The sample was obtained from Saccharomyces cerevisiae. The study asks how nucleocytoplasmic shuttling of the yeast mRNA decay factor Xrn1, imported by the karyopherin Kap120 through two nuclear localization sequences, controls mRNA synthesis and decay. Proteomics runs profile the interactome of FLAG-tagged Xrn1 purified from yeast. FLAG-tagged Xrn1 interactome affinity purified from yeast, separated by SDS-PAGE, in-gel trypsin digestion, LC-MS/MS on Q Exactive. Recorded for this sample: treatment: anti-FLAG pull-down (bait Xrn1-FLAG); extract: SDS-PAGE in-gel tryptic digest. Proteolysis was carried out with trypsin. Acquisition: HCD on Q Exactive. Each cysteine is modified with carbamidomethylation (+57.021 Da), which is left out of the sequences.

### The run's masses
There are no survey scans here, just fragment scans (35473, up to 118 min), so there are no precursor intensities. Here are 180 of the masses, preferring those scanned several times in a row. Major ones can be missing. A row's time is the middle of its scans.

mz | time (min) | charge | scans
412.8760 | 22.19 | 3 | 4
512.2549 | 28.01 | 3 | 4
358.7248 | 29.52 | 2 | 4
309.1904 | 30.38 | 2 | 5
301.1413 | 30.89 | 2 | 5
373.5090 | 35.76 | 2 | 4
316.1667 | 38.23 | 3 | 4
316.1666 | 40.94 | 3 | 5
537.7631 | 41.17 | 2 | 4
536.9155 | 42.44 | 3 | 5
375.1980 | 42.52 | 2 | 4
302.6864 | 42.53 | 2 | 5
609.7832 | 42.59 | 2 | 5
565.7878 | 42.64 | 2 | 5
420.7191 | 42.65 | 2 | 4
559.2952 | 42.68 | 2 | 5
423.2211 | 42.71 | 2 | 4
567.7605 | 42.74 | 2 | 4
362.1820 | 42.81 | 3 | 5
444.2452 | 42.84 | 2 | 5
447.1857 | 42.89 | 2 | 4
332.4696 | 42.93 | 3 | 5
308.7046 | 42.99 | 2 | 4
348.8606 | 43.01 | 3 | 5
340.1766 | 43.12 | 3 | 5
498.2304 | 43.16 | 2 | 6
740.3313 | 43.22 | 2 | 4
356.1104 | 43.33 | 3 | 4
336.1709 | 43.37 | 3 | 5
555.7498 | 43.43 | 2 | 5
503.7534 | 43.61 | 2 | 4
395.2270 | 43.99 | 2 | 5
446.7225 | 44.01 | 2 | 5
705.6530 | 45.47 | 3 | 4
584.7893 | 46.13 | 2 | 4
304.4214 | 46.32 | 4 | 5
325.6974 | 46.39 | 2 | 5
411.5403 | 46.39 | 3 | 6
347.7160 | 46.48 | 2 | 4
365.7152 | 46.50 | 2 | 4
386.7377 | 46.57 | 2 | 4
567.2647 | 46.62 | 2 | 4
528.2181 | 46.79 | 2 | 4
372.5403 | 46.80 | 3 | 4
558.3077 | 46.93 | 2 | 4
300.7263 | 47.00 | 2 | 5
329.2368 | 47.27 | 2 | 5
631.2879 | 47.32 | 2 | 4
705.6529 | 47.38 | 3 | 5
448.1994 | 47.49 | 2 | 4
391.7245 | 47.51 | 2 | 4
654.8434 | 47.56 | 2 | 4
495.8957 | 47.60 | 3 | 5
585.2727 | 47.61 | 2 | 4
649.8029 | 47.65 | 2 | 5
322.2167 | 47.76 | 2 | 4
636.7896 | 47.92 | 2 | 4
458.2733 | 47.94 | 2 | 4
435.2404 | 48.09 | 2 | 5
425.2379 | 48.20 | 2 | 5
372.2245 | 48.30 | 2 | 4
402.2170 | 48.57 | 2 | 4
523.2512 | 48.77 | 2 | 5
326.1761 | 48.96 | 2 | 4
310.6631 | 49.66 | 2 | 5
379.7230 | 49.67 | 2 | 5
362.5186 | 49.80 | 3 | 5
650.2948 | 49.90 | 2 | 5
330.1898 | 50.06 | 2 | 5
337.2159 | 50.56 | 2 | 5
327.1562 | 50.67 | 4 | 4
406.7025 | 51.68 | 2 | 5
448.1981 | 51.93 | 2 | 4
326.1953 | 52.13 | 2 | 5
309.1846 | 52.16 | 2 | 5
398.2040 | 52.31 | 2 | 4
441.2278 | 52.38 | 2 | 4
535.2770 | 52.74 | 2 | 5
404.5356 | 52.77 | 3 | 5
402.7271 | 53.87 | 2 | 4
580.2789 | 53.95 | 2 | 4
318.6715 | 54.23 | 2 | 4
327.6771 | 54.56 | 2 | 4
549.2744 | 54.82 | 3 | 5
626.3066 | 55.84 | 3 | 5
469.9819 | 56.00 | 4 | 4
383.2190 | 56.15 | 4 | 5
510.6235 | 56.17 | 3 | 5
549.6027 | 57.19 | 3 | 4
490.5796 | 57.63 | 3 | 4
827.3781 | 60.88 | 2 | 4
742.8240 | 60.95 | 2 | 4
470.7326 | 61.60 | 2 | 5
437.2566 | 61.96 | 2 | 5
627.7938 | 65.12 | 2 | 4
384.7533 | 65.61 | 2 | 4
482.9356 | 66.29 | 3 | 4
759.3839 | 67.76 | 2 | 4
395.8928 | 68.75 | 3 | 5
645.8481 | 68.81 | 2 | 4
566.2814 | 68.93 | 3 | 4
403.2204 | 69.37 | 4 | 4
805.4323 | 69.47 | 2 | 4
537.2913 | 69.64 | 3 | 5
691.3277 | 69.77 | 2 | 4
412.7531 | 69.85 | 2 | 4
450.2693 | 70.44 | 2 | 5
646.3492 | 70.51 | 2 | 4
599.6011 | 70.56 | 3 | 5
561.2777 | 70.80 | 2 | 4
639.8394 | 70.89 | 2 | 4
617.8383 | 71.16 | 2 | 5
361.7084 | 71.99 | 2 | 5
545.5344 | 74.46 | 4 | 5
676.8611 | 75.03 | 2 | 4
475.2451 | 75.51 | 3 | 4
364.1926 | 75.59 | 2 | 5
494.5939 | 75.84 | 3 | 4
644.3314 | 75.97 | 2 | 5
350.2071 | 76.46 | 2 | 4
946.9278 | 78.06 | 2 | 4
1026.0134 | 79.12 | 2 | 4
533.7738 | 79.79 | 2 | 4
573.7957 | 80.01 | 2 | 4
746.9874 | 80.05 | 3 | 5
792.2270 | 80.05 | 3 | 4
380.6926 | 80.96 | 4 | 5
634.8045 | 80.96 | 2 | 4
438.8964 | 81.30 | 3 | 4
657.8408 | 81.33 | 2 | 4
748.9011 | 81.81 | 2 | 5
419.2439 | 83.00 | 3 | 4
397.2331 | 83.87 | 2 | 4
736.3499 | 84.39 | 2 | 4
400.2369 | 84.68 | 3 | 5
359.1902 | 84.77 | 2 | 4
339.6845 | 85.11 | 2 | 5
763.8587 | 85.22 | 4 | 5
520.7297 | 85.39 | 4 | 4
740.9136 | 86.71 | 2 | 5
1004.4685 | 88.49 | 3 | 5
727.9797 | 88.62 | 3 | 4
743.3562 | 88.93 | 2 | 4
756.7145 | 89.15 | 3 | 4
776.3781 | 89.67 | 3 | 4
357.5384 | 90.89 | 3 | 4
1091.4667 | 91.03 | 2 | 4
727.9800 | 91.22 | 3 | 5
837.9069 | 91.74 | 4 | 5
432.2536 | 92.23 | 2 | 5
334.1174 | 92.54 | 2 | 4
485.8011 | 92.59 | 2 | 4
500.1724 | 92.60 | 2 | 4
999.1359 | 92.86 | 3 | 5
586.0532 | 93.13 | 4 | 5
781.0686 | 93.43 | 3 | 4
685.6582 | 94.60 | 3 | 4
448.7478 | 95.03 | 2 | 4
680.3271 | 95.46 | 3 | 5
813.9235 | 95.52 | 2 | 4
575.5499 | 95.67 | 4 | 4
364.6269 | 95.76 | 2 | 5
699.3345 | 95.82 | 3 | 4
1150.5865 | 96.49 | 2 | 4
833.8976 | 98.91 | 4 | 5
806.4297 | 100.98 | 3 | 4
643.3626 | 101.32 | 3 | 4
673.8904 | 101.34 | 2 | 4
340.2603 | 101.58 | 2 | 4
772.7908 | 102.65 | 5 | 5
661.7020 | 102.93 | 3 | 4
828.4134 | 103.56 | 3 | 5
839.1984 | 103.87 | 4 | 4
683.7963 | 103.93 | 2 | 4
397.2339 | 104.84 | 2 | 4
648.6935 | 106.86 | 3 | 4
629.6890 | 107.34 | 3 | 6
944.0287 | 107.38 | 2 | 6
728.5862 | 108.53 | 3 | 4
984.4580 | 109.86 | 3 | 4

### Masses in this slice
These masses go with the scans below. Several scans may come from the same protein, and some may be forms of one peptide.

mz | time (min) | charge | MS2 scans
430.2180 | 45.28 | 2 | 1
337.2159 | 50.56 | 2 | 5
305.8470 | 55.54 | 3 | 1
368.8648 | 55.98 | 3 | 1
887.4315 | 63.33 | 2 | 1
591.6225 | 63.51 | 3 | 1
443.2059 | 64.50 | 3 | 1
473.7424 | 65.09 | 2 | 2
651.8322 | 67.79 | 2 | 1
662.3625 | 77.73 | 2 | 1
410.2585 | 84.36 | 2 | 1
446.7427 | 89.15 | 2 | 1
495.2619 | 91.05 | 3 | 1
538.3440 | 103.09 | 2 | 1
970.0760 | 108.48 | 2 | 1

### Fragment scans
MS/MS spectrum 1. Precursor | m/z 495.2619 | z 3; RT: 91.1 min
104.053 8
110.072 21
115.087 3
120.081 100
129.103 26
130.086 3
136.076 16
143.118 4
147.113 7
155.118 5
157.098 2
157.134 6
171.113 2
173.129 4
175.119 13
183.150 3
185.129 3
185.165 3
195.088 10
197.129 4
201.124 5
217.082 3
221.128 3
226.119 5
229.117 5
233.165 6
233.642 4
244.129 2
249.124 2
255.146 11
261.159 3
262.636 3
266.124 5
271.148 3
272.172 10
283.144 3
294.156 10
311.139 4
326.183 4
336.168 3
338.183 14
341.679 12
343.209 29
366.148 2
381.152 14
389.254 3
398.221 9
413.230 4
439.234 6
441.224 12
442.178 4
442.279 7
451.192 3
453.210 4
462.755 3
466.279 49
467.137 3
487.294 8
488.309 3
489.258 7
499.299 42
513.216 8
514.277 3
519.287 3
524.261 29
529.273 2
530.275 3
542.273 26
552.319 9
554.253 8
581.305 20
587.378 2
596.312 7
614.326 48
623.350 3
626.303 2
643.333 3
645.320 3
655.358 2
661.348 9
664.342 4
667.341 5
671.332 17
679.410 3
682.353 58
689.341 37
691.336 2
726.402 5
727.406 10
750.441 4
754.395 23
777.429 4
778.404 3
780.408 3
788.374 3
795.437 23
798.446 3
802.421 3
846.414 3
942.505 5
Peak identities: y1 +K = 147.113 | y3 +YR = 466.279 | y3(2+) = 233.642 | y4 +D = 581.305 | y5 +T = 682.353 | y5(2+) = 341.679 | y6 +L = 795.437 | y6(2+) = 398.221 | y7 +F = 942.505 | b2 +HG = 195.088 | b3 +V = 294.156 | b4 +F = 441.224 | b5 +T = 542.273 | b6 +F = 689.341 | b7 +L = 802.421 | y1-H2O = 129.103 | y1-NH3 = 130.086 | y5-H2O = 664.342 | y6-H2O = 777.429 | y6-NH3 = 778.404 | y7-H2O(2+) = 462.755 | b5-H2O = 524.261 | b5-H2O(2+) = 262.636 | b6-H2O = 671.332 | b6-H2O(2+) = 336.168 | a4 = 413.230 | a5 = 514.277 | a6 = 661.348 | precursor-H2O(3+) = 489.258 | int. GV = 157.098 | int. TD = 217.082 | int. FT-CO = 221.128 | int. FL-CO = 233.165 | int. FT = 249.124 | int. FL = 261.159 | imm(H) = 110.072 | imm(F) = 120.081 | imm(Y) = 136.076
Leading candidate: HGVFTFLTDYRK
Estimated probability: 99%
Probable co-eluting peptide: KIFYMAIDGVAPR, charge 3, m/z 494.27; its peaks: y1 = 175.119 | y2 = 272.172 | y3 = 343.209 | b3 = 389.254 | y4 = 442.279 | y5 = 499.299 | b4 = 552.319 | y6 = 614.326 | y7 = 727.406 | b6 = 754.395 | y8 = 798.446

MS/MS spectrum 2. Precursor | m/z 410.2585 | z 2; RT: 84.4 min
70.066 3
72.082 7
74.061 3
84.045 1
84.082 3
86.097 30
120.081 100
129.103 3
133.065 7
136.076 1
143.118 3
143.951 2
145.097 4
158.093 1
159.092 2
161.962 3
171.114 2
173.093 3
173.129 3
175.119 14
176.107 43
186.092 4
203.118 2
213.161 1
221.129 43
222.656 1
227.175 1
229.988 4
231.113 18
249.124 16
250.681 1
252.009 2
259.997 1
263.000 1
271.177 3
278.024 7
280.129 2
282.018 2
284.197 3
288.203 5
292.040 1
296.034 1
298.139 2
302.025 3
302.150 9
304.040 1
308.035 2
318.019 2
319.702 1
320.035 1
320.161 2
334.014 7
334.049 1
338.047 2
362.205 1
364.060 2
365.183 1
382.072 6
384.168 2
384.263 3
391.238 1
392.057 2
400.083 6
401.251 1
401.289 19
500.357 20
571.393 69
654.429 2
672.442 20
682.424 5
Peak identities: y1 +R = 175.119 | y2 +L = 288.203 | y3 +L = 401.289 | y4 +V = 500.357 | y4(2+) = 250.681 | y5 +A = 571.393 | y6 +T = 672.442 | b2 +FT = 249.124 | b3 +A = 320.161 | y1-NH3 = 158.093 | y2-NH3 = 271.177 | y3-NH3 = 384.263 | y6-H2O = 654.429 | b2-H2O = 231.113 | b3-H2O = 302.150 | a2 = 221.129 | precursor-H2O(2+) = 401.251 | int. AV-CO = 143.118 | int. TA-CO = 145.097 | int. AV = 171.114 | int. TA = 173.093 | int. VL = 213.161 | int. LL = 227.175 | int. AVL = 284.197 | imm(V) = 72.082 | imm(T) = 74.061 | imm(L/I) = 86.097 | imm(F) = 120.081
Leading candidate: FTAVLLR
Estimated probability: 99%

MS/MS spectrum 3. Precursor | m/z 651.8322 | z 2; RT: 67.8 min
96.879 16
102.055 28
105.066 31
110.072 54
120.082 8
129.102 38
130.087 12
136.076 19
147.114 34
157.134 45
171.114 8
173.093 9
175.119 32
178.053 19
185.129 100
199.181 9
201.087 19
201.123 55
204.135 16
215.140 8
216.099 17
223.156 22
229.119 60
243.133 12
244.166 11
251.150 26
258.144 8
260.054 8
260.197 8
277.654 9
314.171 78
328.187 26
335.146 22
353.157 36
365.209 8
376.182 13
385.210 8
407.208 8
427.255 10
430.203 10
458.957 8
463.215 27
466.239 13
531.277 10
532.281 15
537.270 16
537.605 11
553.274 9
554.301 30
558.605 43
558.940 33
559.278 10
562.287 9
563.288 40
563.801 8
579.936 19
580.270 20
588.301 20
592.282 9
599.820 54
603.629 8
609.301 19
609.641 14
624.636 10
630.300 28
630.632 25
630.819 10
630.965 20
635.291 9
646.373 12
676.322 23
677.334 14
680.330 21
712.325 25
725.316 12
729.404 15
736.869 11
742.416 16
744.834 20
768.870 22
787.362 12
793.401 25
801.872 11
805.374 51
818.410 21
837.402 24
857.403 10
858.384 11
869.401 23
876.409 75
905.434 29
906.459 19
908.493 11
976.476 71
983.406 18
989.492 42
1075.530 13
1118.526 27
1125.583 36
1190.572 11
Peak identities: y1 +K = 147.114 | y2 +G = 204.135 | y4 +GD = 376.182 | y5 +S = 463.215 | y6 +V = 562.287 | y7 +N = 676.322 | y8 +E = 805.374 | y9 +A = 876.409 | y10 +L = 989.492 | y11 +E = 1118.526 | b2 +LA = 185.129 | b3 +E = 314.171 | b4 +L = 427.255 | y1-H2O = 129.102 | y1-NH3 = 130.087 | y8-H2O = 787.362 | a2 = 157.134 | int. AELA = 385.210 | imm(E) = 102.055
Leading candidate: LAELAENVSGDGK
Estimated probability: 99%

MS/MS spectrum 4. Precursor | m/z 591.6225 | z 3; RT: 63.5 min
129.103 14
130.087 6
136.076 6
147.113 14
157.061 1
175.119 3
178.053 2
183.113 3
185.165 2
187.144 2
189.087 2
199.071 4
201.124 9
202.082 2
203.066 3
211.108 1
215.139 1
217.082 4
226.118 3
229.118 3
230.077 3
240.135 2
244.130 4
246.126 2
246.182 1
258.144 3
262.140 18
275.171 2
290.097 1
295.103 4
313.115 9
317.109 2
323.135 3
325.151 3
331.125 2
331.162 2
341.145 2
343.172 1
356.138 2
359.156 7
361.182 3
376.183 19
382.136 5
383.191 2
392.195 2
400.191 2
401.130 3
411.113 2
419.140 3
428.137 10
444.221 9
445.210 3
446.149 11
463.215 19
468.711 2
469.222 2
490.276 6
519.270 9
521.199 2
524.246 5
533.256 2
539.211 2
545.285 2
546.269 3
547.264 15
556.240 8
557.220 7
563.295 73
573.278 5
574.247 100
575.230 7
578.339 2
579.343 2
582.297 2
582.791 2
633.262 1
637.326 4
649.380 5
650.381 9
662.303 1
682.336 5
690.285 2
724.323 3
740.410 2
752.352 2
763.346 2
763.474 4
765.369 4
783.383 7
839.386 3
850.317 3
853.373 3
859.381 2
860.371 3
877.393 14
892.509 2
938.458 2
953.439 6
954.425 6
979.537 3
Peak identities: y1 +K = 147.113 | y5 = 533.256 | y6 +E = 662.303 | y7 +T = 763.346 | y8 +N = 877.393 | y10(2+) +TI = 546.269 | b3 +M[+15.9949]AH = 356.138 | b4 +I = 469.222 | b6 +VN = 682.336 | b7 +T = 783.383 | b7(2+) = 392.195 | y1-H2O = 129.103 | y1-NH3 = 130.087 | y2-H2O = 258.144 | y6-NH3(2+) = 323.135 | y8-H2O = 859.381 | y8-NH3 = 860.371 | b7-H2O = 765.369 | b7-H2O(2+) = 383.191
Leading candidate: M[+15.9949]AHIVNTINTEEGAEK
Estimated probability: 90%
Probable co-eluting peptide: SDSEIAQFRK, charge 2, m/z 590.80; its peaks: b2 = 203.066 | b3 = 290.097 | b4 = 419.140 | y4 = 578.339 | y5 = 649.380

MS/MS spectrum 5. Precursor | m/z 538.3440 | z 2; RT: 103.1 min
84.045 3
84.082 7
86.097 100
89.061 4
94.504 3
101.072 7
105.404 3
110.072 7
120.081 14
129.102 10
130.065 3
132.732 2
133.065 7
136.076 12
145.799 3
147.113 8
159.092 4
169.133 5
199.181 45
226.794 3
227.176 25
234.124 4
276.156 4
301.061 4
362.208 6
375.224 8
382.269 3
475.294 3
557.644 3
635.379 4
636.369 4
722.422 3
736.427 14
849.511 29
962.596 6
Peak identities: y1 +K = 147.113 | y2 +E = 276.156 | y3 +V = 375.224 | y5 +FI = 635.379 | y6 +T = 736.427 | y7 +L = 849.511 | y8 +L = 962.596 | b2 +IL = 227.176 | y1-H2O = 129.102 | a2 = 199.181 | int. LTF = 362.208 | int. LLTF = 475.294 | imm(E-H2O) = 84.045 | imm(K-NH3) = 84.082 | imm(L/I) = 86.097 | imm(F) = 120.081
Leading candidate: ILLTFIVEK
Estimated probability: 99%

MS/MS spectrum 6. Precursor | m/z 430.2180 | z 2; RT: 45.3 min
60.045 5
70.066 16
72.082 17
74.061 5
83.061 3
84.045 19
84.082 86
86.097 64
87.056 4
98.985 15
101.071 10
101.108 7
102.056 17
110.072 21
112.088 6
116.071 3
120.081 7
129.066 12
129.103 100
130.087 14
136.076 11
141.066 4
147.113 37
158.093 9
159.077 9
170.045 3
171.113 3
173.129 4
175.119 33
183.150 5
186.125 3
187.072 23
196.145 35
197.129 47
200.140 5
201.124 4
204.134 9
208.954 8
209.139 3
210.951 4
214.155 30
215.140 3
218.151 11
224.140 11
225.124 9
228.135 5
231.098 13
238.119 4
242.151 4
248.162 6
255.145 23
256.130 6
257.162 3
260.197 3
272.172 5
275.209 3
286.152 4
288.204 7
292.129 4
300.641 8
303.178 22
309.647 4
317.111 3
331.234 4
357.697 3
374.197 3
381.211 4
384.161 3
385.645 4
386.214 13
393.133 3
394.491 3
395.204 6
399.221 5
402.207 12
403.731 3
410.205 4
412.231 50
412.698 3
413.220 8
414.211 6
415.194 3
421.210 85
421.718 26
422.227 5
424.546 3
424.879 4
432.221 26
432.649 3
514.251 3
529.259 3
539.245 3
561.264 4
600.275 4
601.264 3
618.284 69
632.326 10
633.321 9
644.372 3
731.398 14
Peak identities: y1 +R = 175.119 | y2 +Q = 303.178 | y3 +E = 432.221 | y4 +E = 561.264 | y5 +G = 618.284 | y5(2+) = 309.647 | b2 +QI = 242.151 | y1-NH3 = 158.093 | y2-NH3 = 286.152 | y3-H2O = 414.211 | y3-NH3 = 415.194 | y5-H2O = 600.275 | y5-NH3 = 601.264 | y5-H2O(2+) = 300.641 | b2-H2O = 224.140 | b2-NH3 = 225.124 | b4-H2O = 410.205 | b5-H2O = 539.245 | a1 = 101.071 | a2 = 214.155 | precursor-H2O(2+) = 421.210 | imm(E-H2O) = 84.045 | imm(L/I) = 86.097 | imm(E) = 102.056 | imm(R-NH3) = 112.088
Leading candidate: QIGEEQR
Estimated probability: 99%

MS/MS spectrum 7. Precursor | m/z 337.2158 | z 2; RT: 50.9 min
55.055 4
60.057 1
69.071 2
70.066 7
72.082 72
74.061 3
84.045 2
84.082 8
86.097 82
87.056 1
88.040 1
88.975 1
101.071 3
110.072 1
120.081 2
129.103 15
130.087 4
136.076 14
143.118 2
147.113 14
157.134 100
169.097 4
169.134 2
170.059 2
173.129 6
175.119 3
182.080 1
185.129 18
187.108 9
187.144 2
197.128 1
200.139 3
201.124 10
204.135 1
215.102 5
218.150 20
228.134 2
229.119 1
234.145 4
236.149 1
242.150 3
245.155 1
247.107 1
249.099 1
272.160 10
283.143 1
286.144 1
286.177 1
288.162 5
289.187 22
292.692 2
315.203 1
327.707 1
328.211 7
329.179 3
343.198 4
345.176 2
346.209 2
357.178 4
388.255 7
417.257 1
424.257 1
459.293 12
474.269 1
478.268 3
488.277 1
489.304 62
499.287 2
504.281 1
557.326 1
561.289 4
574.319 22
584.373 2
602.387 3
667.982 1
Peak identities: y1 +K = 147.113 | y2 +A = 218.150 | y3 +A = 289.187 | y4 +V = 388.255 | y5 +T = 489.304 | y5(2+) = 245.155 | y6 +I = 602.387 | b2 +AI = 185.129 | b3 +T = 286.177 | y1-H2O = 129.103 | y1-NH3 = 130.087 | y2-H2O = 200.139 | y2-NH3 = 201.124 | y3-NH3 = 272.160 | y5-H2O(2+) = 236.149 | y6-H2O = 584.373 | y6-H2O(2+) = 292.692 | a2 = 157.134 | precursor-H2O(2+) = 328.211 | int. VAA = 242.150 | int. TVAA = 343.198 | imm(V) = 72.082 | imm(T) = 74.061 | imm(K-NH3) = 84.082 | imm(L/I) = 86.097
Leading candidate: AITVAAK
Estimated probability: 99%

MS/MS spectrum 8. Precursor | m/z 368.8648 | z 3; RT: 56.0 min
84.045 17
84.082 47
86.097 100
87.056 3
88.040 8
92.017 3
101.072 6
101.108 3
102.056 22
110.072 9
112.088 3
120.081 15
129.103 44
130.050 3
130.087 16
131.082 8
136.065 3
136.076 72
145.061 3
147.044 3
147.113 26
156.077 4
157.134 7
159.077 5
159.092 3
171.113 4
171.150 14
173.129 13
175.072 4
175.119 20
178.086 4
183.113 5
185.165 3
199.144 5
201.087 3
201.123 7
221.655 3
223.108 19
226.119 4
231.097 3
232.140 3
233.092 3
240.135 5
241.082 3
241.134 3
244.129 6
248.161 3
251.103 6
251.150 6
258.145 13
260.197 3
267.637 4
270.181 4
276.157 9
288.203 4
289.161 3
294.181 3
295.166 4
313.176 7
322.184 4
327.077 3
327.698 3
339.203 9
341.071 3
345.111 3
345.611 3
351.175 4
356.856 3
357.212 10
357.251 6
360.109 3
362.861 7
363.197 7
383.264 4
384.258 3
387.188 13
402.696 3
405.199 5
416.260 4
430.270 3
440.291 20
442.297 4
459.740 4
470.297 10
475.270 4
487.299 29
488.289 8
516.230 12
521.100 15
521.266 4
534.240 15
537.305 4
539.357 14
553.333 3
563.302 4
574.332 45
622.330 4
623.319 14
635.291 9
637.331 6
Peak identities: y1 +K = 147.113 | y2 +E = 276.157 | y3 +E = 405.199 | y4 +E = 534.240 | y5 +T = 635.291 | b2 +DK = 244.129 | b3 +L = 357.212 | b4 +L = 470.297 | y1-H2O = 129.103 | y1-NH3 = 130.087 | y2-H2O = 258.145 | y3-H2O = 387.188 | y4-H2O = 516.230 | b2-H2O = 226.119 | b3-H2O = 339.203 | b5-H2O = 553.333 | a1 = 88.040 | precursor-H2O(3+) = 362.861 | imm(E-H2O) = 84.045 | imm(K-NH3) = 84.082 | imm(L/I) = 86.097 | imm(K) = 101.108 | imm(E) = 102.056 | precursor-H2O(3+)+i = 363.197
Leading candidate: DKLLTEEEK
Estimated probability: 99%

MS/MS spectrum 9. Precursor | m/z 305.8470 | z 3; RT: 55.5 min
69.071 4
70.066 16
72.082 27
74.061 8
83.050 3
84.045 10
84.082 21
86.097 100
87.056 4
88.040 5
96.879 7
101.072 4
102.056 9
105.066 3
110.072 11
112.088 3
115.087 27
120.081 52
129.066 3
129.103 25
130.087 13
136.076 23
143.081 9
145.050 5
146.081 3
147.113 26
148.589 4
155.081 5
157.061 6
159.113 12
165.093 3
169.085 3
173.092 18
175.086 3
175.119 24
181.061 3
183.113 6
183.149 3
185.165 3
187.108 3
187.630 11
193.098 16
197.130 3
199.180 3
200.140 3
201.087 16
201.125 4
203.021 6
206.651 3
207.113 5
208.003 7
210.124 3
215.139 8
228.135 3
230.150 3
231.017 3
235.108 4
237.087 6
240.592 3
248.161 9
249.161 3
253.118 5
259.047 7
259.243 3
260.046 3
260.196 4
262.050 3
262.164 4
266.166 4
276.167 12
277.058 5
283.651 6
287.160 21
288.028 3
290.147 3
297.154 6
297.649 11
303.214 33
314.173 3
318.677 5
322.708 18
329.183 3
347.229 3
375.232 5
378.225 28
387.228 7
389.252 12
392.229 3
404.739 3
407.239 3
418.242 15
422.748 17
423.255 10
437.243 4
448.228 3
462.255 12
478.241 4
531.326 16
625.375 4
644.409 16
Peak identities: y1 +R = 175.119 | y2 +K = 303.214 | y3 +D = 418.242 | y4 +L = 531.326 | y4(2+) = 266.166 | y5 +L = 644.409 | y5(2+) = 322.708 | y6(2+) +E = 387.228 | y7(2+) +A = 422.748 | b2 +AA = 143.081 | y6-H2O(2+) = 378.225 | a2 = 115.087 | int. AEL = 314.173 | imm(E-H2O) = 84.045 | imm(K-NH3) = 84.082 | imm(L/I) = 86.097 | imm(D) = 88.040 | imm(E) = 102.056 | imm(R-NH3) = 112.088
Leading candidate: AAELLDKR
Estimated probability: 99%

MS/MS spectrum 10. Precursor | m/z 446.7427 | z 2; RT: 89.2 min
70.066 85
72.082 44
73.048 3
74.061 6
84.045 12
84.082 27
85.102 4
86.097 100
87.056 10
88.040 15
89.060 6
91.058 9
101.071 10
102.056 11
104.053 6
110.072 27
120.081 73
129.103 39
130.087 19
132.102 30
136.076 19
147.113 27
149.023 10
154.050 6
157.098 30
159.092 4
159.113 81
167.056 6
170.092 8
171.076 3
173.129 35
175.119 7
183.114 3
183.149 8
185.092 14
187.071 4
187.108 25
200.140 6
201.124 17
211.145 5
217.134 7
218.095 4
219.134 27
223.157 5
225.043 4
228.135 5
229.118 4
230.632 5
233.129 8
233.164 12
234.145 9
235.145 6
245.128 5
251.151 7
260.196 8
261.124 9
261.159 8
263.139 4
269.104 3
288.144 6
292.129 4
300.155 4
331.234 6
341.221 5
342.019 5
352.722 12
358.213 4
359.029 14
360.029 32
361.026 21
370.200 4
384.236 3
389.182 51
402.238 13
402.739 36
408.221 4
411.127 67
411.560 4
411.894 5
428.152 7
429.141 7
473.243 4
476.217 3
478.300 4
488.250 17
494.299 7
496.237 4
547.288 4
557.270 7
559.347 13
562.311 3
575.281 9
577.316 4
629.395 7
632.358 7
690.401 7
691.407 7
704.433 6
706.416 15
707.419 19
Peak identities: none
Leading candidate: unidentified

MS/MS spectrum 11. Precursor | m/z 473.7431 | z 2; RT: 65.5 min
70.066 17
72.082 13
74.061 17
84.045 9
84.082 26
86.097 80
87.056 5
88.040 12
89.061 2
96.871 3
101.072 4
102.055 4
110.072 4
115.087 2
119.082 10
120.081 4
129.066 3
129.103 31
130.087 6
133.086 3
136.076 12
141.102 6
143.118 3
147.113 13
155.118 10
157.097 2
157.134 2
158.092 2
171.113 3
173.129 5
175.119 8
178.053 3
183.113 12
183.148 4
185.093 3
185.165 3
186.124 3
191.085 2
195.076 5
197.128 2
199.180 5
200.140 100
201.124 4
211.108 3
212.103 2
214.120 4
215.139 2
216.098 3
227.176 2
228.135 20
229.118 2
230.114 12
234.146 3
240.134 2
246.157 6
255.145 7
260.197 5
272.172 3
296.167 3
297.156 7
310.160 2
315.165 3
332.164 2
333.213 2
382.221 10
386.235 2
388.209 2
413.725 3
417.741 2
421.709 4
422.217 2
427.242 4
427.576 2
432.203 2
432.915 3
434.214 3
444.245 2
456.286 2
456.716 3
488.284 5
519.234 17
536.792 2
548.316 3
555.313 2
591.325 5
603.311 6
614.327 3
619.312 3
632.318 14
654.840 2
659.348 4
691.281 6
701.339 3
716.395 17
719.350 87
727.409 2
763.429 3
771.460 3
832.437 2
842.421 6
Peak identities: y1 +R = 175.119 | y2 +P = 272.172 | y3 +C = 432.203 | y4 +S = 519.234 | y5 +I = 632.318 | y6 +S = 719.350 | y7 +I = 832.437 | b2 +NI = 228.135 | b3 +S = 315.165 | y1-NH3 = 158.092 | y2-NH3 = 255.145 | y6-H2O = 701.339 | b2-NH3 = 211.108 | b3-H2O = 297.156 | a1 = 87.056 | a2 = 200.140 | int. IS-CO = 173.129 | int. IS-H2O = 183.113 | int. IS = 201.124 | imm(P) = 70.066 | imm(L/I) = 86.097
Leading candidate: NISISCPR
Estimated probability: 99%

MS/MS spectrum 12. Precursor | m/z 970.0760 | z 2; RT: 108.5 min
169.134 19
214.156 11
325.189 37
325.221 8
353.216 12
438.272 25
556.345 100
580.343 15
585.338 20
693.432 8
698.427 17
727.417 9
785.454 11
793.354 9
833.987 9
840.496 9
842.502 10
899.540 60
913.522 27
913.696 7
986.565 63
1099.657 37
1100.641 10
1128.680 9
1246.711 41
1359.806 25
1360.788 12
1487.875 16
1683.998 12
Peak identities: y5 = 556.345 | y8 +PFV = 899.540 | y9 +S = 986.565 | y10 +I = 1099.657 | y11 +F = 1246.711 | y12 +L = 1359.806 | y13 +Q = 1487.875 | y15 +PV = 1683.998 | y15(2+) = 842.502 | b4 = 353.216 | b6 +VQ = 580.343 | b7 +L = 693.432 | b8 +F = 840.496 | y7-NH3 = 785.454 | y15-NH3(2+) = 833.987 | int. PVQ = 325.189 | int. LPVQ = 438.272 | int. PVQLF = 585.338 | int. PVQLFI = 698.427
Leading candidate: AALPVQLFISPFVPVNVK
Estimated probability: 99%

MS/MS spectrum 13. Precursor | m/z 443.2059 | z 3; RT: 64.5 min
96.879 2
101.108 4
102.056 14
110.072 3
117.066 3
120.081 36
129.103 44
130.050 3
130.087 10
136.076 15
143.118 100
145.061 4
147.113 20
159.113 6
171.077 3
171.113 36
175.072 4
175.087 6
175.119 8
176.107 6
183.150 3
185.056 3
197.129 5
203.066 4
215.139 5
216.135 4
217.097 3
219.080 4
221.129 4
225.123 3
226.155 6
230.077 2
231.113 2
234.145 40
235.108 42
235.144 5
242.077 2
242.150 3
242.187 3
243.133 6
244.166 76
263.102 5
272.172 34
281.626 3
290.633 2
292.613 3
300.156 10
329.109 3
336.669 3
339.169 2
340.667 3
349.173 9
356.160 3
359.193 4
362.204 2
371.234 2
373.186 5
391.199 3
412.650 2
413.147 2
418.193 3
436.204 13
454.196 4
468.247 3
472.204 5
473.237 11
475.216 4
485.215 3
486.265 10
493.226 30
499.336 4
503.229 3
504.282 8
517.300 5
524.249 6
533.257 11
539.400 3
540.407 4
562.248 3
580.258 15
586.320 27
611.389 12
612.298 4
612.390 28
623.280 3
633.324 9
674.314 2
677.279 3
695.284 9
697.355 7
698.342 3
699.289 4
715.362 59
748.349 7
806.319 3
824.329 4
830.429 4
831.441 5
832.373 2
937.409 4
Peak identities: y1 +K = 147.113 | y2 +S = 234.145 | y3 +D = 349.173 | y3(2+) = 175.087 | y4 +S = 436.204 | y5 +G = 493.226 | y6 +S = 580.258 | y6(2+) = 290.633 | y7 +D = 695.284 | y8 +E = 824.329 | y9 +L = 937.409 | y10(2+) +K = 533.257 | b2 +DF = 263.102 | b3 +K = 391.199 | b4 +L = 504.282 | b5 +E = 633.324 | b6 +D = 748.349 | b7(2+) +S = 418.193 | y1-H2O = 129.103 | y1-NH3 = 130.087 | y2-H2O = 216.135 | y5-H2O = 475.216 | y6-H2O = 562.248 | y6-H2O(2+) = 281.626 | y7-H2O = 677.279 | y8-H2O = 806.319 | y10-H2O(2+) = 524.249 | b3-H2O = 373.186 | a2 = 235.108 | imm(K) = 101.108 | imm(E) = 102.056 | imm(F) = 120.081
Leading candidate: DFKLEDSGSDSK
Estimated probability: 99%

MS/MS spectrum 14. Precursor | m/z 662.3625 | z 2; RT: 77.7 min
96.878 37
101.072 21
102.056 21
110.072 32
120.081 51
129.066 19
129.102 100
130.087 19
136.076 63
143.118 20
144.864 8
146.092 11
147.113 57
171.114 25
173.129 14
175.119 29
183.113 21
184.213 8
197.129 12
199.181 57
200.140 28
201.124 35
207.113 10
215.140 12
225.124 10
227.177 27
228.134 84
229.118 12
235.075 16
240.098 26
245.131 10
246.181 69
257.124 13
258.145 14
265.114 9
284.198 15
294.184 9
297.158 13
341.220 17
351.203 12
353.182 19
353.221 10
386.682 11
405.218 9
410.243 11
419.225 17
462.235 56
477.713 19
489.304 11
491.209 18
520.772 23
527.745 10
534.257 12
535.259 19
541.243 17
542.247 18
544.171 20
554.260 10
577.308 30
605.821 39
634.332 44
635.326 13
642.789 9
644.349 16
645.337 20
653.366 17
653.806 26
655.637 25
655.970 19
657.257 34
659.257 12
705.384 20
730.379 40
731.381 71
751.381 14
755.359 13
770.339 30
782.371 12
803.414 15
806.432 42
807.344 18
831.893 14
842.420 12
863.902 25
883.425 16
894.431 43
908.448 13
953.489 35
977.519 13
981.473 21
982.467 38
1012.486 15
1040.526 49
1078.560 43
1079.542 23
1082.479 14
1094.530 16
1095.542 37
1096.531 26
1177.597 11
Peak identities: y1 +K = 147.113 | y2 +V = 246.181 | y4 +KD = 489.304 | y6 +TD = 705.384 | y7 +T = 806.432 | y8 +F = 953.489 | y9 +S = 1040.526 | y9(2+) = 520.772 | y10(2+) +L = 577.308 | y11(2+) +G = 605.821 | b2 +IG = 171.114 | b3 +L = 284.198 | b10 = 1078.560 | b11 +V = 1177.597 | y1-H2O = 129.102 | y1-NH3 = 130.087 | b4-H2O = 353.221 | a2 = 143.118 | precursor-H2O(2+) = 653.366 | int. GLS = 258.145 | imm(F) = 120.081
Leading candidate: IGLSFTTDKDVK
Estimated probability: 99%

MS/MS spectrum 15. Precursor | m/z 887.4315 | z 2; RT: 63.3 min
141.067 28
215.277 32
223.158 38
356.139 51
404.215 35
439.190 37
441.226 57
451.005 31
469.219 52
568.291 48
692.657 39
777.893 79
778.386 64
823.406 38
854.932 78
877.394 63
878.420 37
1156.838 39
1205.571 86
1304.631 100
Peak identities: y4 = 404.215 | y8 = 877.394 | y11 +NTI = 1205.571 | y12 +V = 1304.631 | y14(2+) +HI = 777.893 | b3 +M[+15.9949]AH = 356.139 | b4 +I = 469.219 | b5 +V = 568.291 | a4 = 441.226 | precursor-CH4SO(2+) = 854.932 | precursor-NH3(2+) = 878.420
Leading candidate: M[+15.9949]AHIVNTINTEEGAEK with an M+1 precursor
Estimated probability: 90%

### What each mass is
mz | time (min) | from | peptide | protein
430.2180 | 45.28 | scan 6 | QIGEEQR | NOP14
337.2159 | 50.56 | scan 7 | AITVAAK | LAT1
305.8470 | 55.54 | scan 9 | AAELLDKR | DIS3
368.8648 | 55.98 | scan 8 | DKLLTEEEK | NOP14
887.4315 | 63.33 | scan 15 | M[+15.9949]AHIVNTINTEEGAEK with an M+1 precursor | NOP14
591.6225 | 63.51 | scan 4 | M[+15.9949]AHIVNTINTEEGAEK | NOP14
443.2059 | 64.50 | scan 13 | DFKLEDSGSDSK | LAT1
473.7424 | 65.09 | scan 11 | NISISCPR | NOP14
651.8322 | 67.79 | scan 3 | LAELAENVSGDGK | SAS10
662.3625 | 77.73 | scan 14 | IGLSFTTDKDVK | WBP1
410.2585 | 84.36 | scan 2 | FTAVLLR | NOP14
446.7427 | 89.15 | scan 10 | not assigned | -
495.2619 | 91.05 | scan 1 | HGVFTFLTDYRK | WBP1
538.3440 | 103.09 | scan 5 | ILLTFIVEK | NOP14
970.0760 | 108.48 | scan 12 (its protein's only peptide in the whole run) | AALPVQLFISPFVPVNVK | ROD1 (rests on one peptide)

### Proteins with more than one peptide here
- Scans 1 and 14: 2 peptides of Dolichyl-diphosphooligosaccharide--protein glycosyltransferase subunit WBP1 (WBP1, P33767). These scans cover residues 350-373 of its 430 residues.
- Scans 2, 4, 5, 6, 8, 11 and 15: 6 peptides of Nucleolar complex protein 14 (NOP14, Q99207). These scans cover residues 89-95, 121-129, 375-382, 425-431, 571-579 and 781-796 of its 810 residues.
- Scans 7 and 13: 2 peptides of Dihydrolipoyllysine-residue acetyltransferase component of pyruvate dehydrogenase complex, mitochondrial (LAT1, P12695). These scans cover residues 121-132 and 314-320 of its 482 residues.